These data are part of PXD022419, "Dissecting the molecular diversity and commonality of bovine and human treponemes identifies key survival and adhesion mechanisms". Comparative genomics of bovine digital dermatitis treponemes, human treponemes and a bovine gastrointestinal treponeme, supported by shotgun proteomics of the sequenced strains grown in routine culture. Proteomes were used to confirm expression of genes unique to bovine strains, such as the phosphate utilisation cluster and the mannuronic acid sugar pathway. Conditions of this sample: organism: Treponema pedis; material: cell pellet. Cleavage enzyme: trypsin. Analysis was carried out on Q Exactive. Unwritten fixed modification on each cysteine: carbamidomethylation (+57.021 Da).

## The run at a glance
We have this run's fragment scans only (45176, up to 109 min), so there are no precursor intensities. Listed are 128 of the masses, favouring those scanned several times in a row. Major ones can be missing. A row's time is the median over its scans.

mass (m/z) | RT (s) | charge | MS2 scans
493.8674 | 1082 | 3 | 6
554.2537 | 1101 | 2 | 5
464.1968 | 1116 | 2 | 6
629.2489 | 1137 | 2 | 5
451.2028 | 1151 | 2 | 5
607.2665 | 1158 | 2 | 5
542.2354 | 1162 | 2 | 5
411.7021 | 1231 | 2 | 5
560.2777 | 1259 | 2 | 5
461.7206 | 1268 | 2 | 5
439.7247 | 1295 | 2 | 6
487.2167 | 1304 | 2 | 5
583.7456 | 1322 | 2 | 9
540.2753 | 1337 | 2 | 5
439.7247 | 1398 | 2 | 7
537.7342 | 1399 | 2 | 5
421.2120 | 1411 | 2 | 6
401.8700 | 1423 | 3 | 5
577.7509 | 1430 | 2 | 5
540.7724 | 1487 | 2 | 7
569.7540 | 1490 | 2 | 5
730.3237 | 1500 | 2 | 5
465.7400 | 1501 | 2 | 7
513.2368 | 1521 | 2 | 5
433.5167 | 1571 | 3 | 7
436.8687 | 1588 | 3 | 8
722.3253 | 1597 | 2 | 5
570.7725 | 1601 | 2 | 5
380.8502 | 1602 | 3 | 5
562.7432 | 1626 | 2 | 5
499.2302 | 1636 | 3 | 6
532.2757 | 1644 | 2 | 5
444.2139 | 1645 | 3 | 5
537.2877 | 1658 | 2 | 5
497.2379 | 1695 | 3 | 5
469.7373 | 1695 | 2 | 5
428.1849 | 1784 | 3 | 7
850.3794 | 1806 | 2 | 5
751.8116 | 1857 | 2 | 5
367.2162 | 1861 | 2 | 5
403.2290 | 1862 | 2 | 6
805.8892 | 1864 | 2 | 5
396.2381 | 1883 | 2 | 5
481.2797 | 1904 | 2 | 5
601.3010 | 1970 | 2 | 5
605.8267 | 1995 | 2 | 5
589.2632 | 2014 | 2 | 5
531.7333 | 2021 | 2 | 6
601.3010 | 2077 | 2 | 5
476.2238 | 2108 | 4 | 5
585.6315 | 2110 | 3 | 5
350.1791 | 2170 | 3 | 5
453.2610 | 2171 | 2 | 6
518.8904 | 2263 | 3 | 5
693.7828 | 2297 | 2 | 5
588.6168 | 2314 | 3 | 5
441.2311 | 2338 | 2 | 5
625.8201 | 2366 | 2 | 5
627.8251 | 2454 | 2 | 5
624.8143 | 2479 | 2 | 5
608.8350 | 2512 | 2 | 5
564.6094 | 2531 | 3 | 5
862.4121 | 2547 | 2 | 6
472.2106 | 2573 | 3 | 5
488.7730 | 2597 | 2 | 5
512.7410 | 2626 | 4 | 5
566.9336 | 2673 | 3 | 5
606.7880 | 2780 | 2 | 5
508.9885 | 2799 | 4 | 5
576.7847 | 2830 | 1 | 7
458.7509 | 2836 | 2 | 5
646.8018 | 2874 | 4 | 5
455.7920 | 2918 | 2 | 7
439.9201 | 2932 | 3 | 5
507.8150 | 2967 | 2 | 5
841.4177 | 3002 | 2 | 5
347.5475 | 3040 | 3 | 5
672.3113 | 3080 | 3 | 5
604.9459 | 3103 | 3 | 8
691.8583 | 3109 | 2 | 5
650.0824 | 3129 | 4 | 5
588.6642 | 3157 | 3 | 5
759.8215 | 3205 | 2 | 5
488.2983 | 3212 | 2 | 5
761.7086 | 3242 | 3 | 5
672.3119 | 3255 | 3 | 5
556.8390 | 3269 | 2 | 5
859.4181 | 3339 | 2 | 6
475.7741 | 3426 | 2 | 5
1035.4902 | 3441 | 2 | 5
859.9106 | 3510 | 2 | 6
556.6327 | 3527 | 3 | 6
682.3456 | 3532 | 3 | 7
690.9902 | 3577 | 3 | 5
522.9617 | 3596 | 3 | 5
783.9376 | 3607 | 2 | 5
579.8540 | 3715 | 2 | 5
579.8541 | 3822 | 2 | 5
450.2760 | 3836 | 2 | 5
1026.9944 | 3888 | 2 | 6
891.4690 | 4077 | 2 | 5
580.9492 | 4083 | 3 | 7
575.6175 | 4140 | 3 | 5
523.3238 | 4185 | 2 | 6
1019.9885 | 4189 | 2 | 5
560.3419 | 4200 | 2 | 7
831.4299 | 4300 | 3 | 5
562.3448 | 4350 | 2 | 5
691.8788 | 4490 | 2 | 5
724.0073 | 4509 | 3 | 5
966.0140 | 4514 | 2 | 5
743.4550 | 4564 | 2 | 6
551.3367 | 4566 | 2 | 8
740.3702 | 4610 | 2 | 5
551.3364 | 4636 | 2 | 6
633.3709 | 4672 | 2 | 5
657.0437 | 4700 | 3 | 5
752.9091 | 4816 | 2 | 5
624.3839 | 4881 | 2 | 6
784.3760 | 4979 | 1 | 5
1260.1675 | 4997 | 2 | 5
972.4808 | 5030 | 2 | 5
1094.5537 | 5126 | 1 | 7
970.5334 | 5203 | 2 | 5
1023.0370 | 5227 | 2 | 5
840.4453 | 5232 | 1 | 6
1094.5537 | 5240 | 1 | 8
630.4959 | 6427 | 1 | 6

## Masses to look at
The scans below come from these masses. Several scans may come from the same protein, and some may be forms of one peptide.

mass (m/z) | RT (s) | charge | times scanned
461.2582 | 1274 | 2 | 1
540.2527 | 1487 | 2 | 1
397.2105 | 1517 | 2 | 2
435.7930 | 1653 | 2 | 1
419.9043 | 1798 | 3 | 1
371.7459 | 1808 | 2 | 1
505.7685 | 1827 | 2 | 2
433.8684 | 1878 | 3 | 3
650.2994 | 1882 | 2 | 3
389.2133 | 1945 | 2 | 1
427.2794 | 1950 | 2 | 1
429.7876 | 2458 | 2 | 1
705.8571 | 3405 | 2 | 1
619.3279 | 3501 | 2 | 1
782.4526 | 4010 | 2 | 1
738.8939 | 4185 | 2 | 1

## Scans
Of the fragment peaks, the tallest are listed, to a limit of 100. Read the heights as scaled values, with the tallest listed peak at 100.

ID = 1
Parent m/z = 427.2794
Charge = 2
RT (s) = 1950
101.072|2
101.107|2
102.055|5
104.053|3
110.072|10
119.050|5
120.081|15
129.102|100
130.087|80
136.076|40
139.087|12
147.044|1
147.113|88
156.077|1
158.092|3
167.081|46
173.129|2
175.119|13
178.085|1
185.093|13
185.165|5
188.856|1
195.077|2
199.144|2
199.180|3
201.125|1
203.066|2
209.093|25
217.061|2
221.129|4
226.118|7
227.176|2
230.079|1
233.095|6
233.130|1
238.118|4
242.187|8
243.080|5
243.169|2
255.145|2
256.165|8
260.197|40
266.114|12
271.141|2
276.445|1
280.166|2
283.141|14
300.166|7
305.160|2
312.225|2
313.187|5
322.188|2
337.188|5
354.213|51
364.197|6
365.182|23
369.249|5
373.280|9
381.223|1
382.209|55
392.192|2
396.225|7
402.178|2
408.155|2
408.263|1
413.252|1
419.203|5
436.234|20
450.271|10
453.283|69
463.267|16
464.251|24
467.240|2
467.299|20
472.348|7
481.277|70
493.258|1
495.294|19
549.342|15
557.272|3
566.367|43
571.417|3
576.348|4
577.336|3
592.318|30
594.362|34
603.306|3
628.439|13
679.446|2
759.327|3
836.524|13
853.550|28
Possible sequences:
- KN[Ammonia-loss]GVVILK [75%]
Protein: Uncharacterized protein (TPE_0981, S5ZLM0, Treponema pedis), if the peptide is right
Annotation:
147.113 y1
260.197 y2
373.280 y3
472.348 y4
571.417 y5
628.439 y6
226.118 b2
283.141 b3
382.209 b4
481.277 b5
594.362 b6
129.102 y1-H2O
130.087 y1-NH3
242.187 y2-H2O
243.169 y2-NH3
209.093 b2-NH3
266.114 b3-NH3
364.197 b4-H2O
365.182 b4-NH3
463.267 b5-H2O
464.251 b5-NH3
576.348 b6-H2O
577.336 b6-NH3
101.107 a1
255.145 a3
354.213 a4
453.283 a5
566.367 a6
853.550 prec
199.144 internal VV
199.180 internal IL-CO
227.176 internal IL
256.165 internal GVV
312.225 internal VVI
369.249 internal GVVI

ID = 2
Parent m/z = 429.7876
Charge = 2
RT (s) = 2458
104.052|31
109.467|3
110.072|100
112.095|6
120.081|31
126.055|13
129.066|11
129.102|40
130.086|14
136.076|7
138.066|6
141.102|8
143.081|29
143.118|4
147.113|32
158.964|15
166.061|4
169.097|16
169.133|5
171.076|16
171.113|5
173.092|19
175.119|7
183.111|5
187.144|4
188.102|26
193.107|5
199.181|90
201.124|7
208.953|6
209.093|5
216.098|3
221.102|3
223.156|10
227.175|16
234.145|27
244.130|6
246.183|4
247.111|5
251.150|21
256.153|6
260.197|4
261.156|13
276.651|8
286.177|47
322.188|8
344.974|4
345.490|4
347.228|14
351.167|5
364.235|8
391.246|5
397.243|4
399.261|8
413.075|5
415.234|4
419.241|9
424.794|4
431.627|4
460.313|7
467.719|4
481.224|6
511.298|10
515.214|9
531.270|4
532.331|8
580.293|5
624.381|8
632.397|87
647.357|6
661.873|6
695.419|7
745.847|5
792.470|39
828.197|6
Possible sequences:
- LITALISK [50%]
- IITALISK [50%]
The sequence fits with Ile and with Leu.
Protein: Lipoprotein (HNP76_000097, A0A7W8G6N6, Treponema ruminis)
Annotation under the best match:
147.113 y1
234.145 y2
347.228 y3
460.313 y4
632.397 y6
227.175 b2
399.261 b4
129.102 y1-H2O
130.086 y1-NH3
364.235 y7-H2O^2
199.181 a2
286.177 internal ITA
Probable second peptide in the scan: NTPVHM[Oxidation]VMPALHLNK [z=4] - b2 216.098, y2 261.156, y4 511.298, y5 624.381, y6 695.419, y7 792.470

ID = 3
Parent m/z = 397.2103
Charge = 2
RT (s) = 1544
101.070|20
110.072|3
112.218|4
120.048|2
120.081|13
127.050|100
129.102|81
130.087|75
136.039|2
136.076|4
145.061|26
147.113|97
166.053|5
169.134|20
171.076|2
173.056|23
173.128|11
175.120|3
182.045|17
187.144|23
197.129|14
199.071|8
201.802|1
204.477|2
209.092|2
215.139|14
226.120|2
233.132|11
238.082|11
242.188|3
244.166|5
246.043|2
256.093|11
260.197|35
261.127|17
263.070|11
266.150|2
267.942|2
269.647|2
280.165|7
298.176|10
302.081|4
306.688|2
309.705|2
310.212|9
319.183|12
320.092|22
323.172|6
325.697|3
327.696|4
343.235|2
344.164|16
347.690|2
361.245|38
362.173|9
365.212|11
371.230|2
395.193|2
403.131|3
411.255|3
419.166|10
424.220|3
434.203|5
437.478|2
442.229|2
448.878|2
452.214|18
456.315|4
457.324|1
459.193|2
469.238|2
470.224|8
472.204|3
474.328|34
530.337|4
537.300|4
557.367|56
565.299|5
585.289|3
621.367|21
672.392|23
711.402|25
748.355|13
Possible sequences:
- GDM[Oxidation]LTIK [99%]
Protein: Uncharacterized protein (TPE_0981, S5ZLM0, Treponema pedis)
Annotation:
147.113 y1
260.197 y2
361.245 y3
474.328 y4
621.367 y5
173.056 b2
320.092 b3
129.102 y1-H2O
130.087 y1-NH3
242.188 y2-H2O
343.235 y3-H2O
456.315 y4-H2O
557.367 y5-CH4SO
672.392 y6-CH4SO
256.093 b3-CH4SO
302.081 b3-H2O
470.224 b5-CH4SO
145.061 a2
365.212 prec-CH4SO^2
344.164 internal M[Oxidation]LT-H2O
362.173 internal M[Oxidation]LT

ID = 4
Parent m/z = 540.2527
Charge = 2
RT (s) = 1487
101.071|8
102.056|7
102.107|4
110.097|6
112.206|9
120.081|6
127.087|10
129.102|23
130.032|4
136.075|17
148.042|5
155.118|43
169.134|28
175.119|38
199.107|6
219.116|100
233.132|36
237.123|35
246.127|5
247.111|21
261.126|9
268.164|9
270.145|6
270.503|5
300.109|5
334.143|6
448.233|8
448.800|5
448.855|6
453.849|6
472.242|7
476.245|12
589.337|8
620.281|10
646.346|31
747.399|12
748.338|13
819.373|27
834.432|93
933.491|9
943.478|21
Possible sequences:
- M[Oxidation]LAQGDCIR [99%]
Protein: Transcriptional repressor NrdR (nrdR, S6A4L3, Treponema pedis)
Annotation:
175.119 y1
448.233 y3
620.281 y5
748.338 y6
819.373 y7
261.126 b2
268.164 b3-CH4SO
233.132 a2
101.071 Q immonium
Probable second peptide in the scan: M[Oxidation]VSTGITAER [z=2] - b2 247.111, b3 334.143, y4 476.245, y6 646.346, y7 747.399, y8 834.432

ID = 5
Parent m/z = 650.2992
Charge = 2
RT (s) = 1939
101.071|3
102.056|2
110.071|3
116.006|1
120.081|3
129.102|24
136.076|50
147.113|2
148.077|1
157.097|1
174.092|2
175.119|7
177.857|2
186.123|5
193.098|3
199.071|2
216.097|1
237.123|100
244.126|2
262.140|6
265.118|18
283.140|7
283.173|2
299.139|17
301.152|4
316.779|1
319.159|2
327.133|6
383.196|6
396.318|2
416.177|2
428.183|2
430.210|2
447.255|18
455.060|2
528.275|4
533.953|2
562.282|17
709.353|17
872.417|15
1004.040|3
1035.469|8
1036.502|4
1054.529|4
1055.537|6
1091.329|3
Possible sequences:
- TYYYFDGKDK [99%]
Protein: Uncharacterized protein (TPE_0981, S5ZLM0, Treponema pedis)
Annotation:
147.113 y1
262.140 y2
447.255 y4
562.282 y5
709.353 y6
872.417 y7
1035.469 y8
265.118 b2
428.183 b3
129.102 y1-H2O
244.126 y2-H2O
237.123 a2
186.123 internal GK
299.139 internal YY-CO
301.152 internal DGK
327.133 internal YY
416.177 internal DGKD
120.081 F immonium
136.076 Y immonium

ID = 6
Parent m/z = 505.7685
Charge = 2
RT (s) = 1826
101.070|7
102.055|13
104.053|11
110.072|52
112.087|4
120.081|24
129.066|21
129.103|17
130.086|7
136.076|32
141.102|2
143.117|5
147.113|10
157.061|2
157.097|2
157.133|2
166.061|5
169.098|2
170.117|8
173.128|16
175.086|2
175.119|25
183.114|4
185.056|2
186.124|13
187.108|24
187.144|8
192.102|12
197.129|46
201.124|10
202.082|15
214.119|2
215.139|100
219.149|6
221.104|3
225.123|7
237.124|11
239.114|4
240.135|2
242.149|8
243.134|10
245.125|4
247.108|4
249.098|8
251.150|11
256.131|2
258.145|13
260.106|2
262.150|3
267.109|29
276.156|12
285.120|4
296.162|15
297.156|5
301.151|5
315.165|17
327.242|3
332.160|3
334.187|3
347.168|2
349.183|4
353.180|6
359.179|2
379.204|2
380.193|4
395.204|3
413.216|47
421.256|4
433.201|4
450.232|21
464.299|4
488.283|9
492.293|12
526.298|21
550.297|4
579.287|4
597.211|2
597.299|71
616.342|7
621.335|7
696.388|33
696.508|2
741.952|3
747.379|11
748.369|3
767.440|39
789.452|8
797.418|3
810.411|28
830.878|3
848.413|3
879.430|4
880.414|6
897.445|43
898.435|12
Possible sequences:
- ISNVFTSSR [99%]
Protein: CDP-diacylglycerol--glycerol-3-phosphate 3-phosphatidyltransferase (pgsA, S6A8C3, Treponema pedis)
Annotation:
175.119 y1
262.150 y2
349.183 y3
450.232 y4
597.299 y5
810.411 y7
897.445 y8
201.124 b2
315.165 b3
245.125 y2-NH3
332.160 y3-NH3
433.201 y4-NH3
579.287 y5-H2O
879.430 y8-H2O
880.414 y8-NH3
183.114 b2-H2O
297.156 b3-H2O
173.128 a2
301.151 internal SNV
112.087 R-NH3 immonium
120.081 F immonium

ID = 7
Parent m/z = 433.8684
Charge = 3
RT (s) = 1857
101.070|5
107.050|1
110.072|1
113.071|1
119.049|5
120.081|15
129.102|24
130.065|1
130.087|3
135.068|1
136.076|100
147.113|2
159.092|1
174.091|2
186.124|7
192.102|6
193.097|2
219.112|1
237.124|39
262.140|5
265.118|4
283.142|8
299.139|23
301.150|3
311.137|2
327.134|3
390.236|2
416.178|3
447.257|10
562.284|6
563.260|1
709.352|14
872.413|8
Same neutral mass as scan 5, in a different charge state. The peaks in common include scan 5's b2, y1, y2, y4, y5, y6 and y7.
Possible sequences:
- TYYYFDGKDK [99%]
Protein: Uncharacterized protein (TPE_0981, S5ZLM0, Treponema pedis)
Annotation:
147.113 y1
262.140 y2
390.236 y3
447.257 y4
562.284 y5
709.352 y6
872.413 y7
265.118 b2
129.102 y1-H2O
130.087 y1-NH3
237.124 a2
186.124 internal GK
299.139 internal YY-CO
301.150 internal DGK
327.134 internal YY
416.178 internal DGKD
120.081 F immonium
136.076 Y immonium

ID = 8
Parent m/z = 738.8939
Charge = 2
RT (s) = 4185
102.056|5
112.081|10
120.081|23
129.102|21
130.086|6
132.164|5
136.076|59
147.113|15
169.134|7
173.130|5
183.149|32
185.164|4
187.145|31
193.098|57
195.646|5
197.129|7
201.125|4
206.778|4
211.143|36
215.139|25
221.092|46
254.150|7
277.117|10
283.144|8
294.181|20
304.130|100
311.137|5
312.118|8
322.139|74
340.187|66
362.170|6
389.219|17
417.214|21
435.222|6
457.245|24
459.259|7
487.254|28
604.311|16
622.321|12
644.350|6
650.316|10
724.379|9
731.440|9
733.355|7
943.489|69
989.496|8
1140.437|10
Possible sequences:
- GYTLVPLEFYFK [99%]
Protein: SsrA-binding protein (smpB, S5ZVK6, Treponema pedis)
Annotation:
147.113 y1
294.181 y2
457.245 y3
604.311 y4
733.355 y5
943.489 y7
221.092 b2
322.139 b3
435.222 b4
129.102 y1-H2O
130.086 y1-NH3
304.130 b3-H2O
417.214 b4-H2O
193.098 a2
169.134 internal VP-CO
183.149 internal PL-CO
187.145 internal TL-CO
197.129 internal VP
211.143 internal PL
215.139 internal TL
277.117 internal EF
283.144 internal FY-CO
311.137 internal FY
340.187 internal PLE
487.254 internal PLEF
650.316 internal PLEFY
102.056 E immonium
120.081 F immonium
136.076 Y immonium

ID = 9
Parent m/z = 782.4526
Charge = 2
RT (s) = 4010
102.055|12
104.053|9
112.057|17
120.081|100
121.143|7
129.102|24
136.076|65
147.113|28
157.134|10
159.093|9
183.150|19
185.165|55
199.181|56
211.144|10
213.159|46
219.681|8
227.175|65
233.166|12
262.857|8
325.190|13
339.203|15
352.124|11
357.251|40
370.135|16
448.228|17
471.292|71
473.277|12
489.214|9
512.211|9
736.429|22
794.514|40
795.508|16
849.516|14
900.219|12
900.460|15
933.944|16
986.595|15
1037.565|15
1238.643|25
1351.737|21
Possible sequences:
- IVLSNGMILYALTR [75%]
Protein: Simple sugar transport system permease (HMPREF9195_00034, A0AA87NT54, Treponema medium), if the peptide is right
Annotation:
736.429 y6
849.516 y7
1037.565 y9
1238.643 y11
1351.737 y12
213.159 b2
185.165 a2
104.053 M immonium
136.076 Y immonium

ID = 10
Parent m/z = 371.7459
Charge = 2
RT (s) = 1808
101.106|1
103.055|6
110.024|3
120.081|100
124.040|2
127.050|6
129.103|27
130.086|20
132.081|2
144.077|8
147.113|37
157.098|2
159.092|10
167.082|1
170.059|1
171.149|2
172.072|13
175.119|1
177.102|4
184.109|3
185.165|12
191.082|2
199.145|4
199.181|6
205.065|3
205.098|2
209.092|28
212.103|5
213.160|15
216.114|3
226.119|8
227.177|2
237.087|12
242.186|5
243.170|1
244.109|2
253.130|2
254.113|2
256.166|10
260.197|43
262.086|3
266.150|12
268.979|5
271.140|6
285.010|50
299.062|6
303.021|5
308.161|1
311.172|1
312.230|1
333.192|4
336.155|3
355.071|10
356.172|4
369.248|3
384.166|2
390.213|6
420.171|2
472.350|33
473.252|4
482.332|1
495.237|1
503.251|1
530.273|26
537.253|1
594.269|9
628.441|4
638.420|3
Possible sequences:
- NGVVILK [98%]
Protein: Uncharacterized protein (TPE_0981, S5ZLM0, Treponema pedis)
Annotation:
147.113 y1
260.197 y2
472.350 y4
628.441 y6
172.072 b2
271.140 b3
129.103 y1-H2O
130.086 y1-NH3
242.186 y2-H2O
243.170 y2-NH3
253.130 b3-H2O
254.113 b3-NH3
144.077 a2
256.166 internal GVV
312.230 internal VVI
369.248 internal GVVI
101.106 K immonium

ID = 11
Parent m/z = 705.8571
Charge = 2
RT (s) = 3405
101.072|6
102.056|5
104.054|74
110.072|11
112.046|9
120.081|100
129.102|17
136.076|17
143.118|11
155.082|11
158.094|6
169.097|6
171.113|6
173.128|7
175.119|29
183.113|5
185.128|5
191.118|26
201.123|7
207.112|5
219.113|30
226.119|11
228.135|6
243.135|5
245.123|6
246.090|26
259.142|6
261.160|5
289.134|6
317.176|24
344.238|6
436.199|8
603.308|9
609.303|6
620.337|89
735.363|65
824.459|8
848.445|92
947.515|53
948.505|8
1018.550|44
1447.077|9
Possible sequences:
- GGMFAVLDSGTLSR [99%]
Protein: NQR2/RnfD/RnfE (TPE_2445, S6A942, Treponema pedis)
Annotation:
175.119 y1
620.337 y6
735.363 y7
848.445 y8
947.515 y9
1018.550 y10
246.090 b3
158.094 y1-NH3
245.123 y2-NH3
603.308 y6-NH3
143.118 internal AV-CO
171.113 internal AV
173.128 internal LS-CO
183.113 internal LS-H2O
191.118 internal FA-CO
201.123 internal LS
219.113 internal FA
104.054 M immonium
120.081 F immonium

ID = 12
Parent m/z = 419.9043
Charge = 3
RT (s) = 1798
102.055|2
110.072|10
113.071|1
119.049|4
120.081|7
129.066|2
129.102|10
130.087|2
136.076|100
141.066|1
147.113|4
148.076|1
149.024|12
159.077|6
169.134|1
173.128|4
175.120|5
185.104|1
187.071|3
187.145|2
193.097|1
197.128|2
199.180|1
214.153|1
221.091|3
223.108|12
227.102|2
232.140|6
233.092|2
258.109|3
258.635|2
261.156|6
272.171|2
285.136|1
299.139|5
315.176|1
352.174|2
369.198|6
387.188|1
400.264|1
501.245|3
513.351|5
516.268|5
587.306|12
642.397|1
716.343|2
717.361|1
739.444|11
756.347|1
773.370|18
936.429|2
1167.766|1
Possible sequences:
- QIYNPEIKPR [99%]
Protein: Metal dependent phosphohydrolase (TPE_1479, S6A8K2, Treponema pedis)
Annotation:
175.120 y1
272.171 y2
400.264 y3
513.351 y4
642.397 y5
739.444 y6
501.245 b4-H2O
214.153 a2
227.102 internal PE
102.055 E immonium
136.076 Y immonium

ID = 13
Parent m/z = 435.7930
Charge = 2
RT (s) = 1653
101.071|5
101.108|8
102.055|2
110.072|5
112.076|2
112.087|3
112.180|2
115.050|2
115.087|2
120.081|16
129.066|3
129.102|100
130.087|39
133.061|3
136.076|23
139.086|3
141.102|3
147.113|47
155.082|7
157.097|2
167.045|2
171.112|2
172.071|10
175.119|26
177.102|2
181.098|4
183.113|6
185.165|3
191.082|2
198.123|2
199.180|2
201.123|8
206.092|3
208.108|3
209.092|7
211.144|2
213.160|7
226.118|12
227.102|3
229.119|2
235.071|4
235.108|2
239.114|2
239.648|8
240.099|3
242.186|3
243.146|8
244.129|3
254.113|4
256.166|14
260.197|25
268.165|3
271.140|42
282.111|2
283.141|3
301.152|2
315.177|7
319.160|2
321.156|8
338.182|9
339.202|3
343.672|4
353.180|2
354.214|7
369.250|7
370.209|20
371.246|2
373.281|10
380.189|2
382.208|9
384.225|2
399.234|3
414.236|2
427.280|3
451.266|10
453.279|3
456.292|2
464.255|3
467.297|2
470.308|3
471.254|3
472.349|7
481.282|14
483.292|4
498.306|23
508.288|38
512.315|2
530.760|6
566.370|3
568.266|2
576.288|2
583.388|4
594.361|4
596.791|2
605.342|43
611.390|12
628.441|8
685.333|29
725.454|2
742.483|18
Relative to scan 10, this peptide measures about 128.09 Da heavier. Recurring here: scan 10's y1, y2, y4 and y6. Shifted by that mass: scan 10's b3 to 399.234 (b4 here).
Possible sequences:
- KNGVVILK [99%]
Protein: Uncharacterized protein (TPE_0981, S5ZLM0, Treponema pedis)
Annotation:
147.113 y1
260.197 y2
373.281 y3
472.349 y4
628.441 y6
742.483 y7
243.146 b2
399.234 b4
498.306 b5
611.390 b6
129.102 y1-H2O
130.087 y1-NH3
242.186 y2-H2O
725.454 y7-NH3
226.118 b2-NH3
283.141 b3-NH3
382.208 b4-NH3
481.282 b5-NH3
594.361 b6-NH3
101.108 a1
470.308 a5
427.280 prec-NH3^2
256.166 internal GVV
271.140 internal NGV
369.250 internal GVVI
370.209 internal NGVV

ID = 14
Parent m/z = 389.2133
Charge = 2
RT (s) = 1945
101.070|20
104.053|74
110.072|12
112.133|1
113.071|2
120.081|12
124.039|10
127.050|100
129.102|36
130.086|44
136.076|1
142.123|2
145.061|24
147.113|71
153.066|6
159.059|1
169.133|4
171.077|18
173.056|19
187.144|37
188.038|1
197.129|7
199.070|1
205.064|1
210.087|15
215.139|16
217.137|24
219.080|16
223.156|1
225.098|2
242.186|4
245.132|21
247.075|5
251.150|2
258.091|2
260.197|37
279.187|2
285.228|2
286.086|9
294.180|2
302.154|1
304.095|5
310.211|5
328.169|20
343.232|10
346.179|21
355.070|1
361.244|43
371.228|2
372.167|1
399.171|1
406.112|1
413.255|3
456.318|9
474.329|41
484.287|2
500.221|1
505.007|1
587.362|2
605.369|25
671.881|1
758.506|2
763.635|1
Against scan 3, this peptide measures about 15.99 Da lighter. The peaks in common include scan 3's b2, y1, y2, y3 and y4. Moved by the same mass: that scan's b3 to 304.095, y5 to 605.369.
Possible sequences:
- GDMLTIK [99%]
Protein: Uncharacterized protein (TPE_0981, S5ZLM0, Treponema pedis)
Annotation:
147.113 y1
260.197 y2
361.244 y3
474.329 y4
605.369 y5
173.056 b2
304.095 b3
129.102 y1-H2O
130.086 y1-NH3
242.186 y2-H2O
343.232 y3-H2O
456.318 y4-H2O
587.362 y5-H2O
294.180 y5-H2O^2
286.086 b3-H2O
399.171 b4-H2O
500.221 b5-H2O
145.061 a2
187.144 internal LT-CO
197.129 internal LT-H2O
215.139 internal LT
217.137 internal ML-CO
219.080 internal DM-CO
245.132 internal ML
247.075 internal DM
328.169 internal MLT-H2O
346.179 internal MLT
104.053 M immonium

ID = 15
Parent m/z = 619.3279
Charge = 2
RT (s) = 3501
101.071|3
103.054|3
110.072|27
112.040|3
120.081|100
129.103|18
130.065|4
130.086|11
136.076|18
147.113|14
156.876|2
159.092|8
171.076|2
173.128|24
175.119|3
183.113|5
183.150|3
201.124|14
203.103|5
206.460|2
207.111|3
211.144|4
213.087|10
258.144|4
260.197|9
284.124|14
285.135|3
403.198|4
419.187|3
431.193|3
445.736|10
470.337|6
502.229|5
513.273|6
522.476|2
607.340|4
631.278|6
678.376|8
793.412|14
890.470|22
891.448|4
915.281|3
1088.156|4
Possible sequences:
- ISFPDAFAEIK [99%]
Protein: SsrA-binding protein (smpB, S5ZVK6, Treponema pedis)
Annotation:
147.113 y1
260.197 y2
607.340 y5
678.376 y6
793.412 y7
890.470 y8
445.736 y8^2
201.124 b2
129.103 y1-H2O
130.086 y1-NH3
183.113 b2-H2O
173.128 a2
213.087 internal PD
284.124 internal PDA
431.193 internal FPDA
502.229 internal PDAFA
120.081 F immonium

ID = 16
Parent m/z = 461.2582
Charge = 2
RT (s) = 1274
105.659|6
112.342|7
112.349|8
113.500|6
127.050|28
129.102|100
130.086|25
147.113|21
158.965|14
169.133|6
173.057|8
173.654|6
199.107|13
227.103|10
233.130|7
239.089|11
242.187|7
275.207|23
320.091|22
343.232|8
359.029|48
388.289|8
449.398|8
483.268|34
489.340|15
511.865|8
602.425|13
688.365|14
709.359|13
Compared with scan 3, the neutral mass is about 128.10 Da heavier. Shared peaks include scan 3's b2, b3 and y1. Moved by the same mass: that scan's y2 to 388.289 (y3 here), y3 to 489.340 (y4 here), y4 to 602.425 (y5 here).
Possible sequences:
- GDM[Oxidation]LTIKK [99%]
Protein: Uncharacterized protein (TPE_0981, S5ZLM0, Treponema pedis)
Annotation:
147.113 y1
275.207 y2
388.289 y3
489.340 y4
602.425 y5
173.057 b2
320.091 b3
129.102 y1-H2O
130.086 y1-NH3
343.232 internal TIK

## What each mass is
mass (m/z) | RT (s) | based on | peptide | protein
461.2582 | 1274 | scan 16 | GDM[Oxidation]LTIKK | Uncharacterized protein (S5ZLM0)
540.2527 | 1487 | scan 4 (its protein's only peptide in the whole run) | M[Oxidation]LAQGDCIR | nrdR (rests on one peptide)
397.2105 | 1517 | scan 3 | GDM[Oxidation]LTIK | Uncharacterized protein (S5ZLM0)
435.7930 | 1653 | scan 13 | KNGVVILK | Uncharacterized protein (S5ZLM0)
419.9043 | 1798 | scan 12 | QIYNPEIKPR | Metal dependent phosphohydrolase (S6A8K2)
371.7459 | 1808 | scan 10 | NGVVILK | Uncharacterized protein (S5ZLM0)
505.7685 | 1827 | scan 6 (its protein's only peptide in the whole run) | ISNVFTSSR | pgsA (rests on one peptide)
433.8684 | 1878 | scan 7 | TYYYFDGKDK | Uncharacterized protein (S5ZLM0)
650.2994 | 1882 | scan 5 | TYYYFDGKDK | Uncharacterized protein (S5ZLM0)
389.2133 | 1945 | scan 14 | GDMLTIK | Uncharacterized protein (S5ZLM0)
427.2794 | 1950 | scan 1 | KN[Ammonia-loss]GVVILK (uncertain) | Uncharacterized protein (S5ZLM0), if the peptide is right
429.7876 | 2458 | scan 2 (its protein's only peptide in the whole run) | LITALISK (I or L uncertain) | Lipoprotein (A0A7W8G6N6) (rests on one peptide)
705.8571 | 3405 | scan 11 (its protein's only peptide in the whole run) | GGMFAVLDSGTLSR | NQR2/RnfD/RnfE (S6A942) (rests on one peptide)
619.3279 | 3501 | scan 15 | ISFPDAFAEIK | smpB
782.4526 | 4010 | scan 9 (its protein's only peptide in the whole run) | IVLSNGMILYALTR (uncertain) | Simple sugar transport system permease (A0AA87NT54), if the peptide is right (rests on one peptide)
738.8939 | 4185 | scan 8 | GYTLVPLEFYFK | smpB

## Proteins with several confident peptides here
- Scans 3, 5, 7, 10, 13, 14 and 16: 5 peptides of Uncharacterized protein (TPE_0981, S5ZLM0, Treponema pedis). These scans cover residues 30-39 and 84-98 of its 113 residues. Scan 1 may belong here too.
- Scans 8 and 15: 2 peptides of SsrA-binding protein (smpB, S5ZVK6, Treponema pedis). These scans cover residues 44-54 and 102-113 of its 155 residues.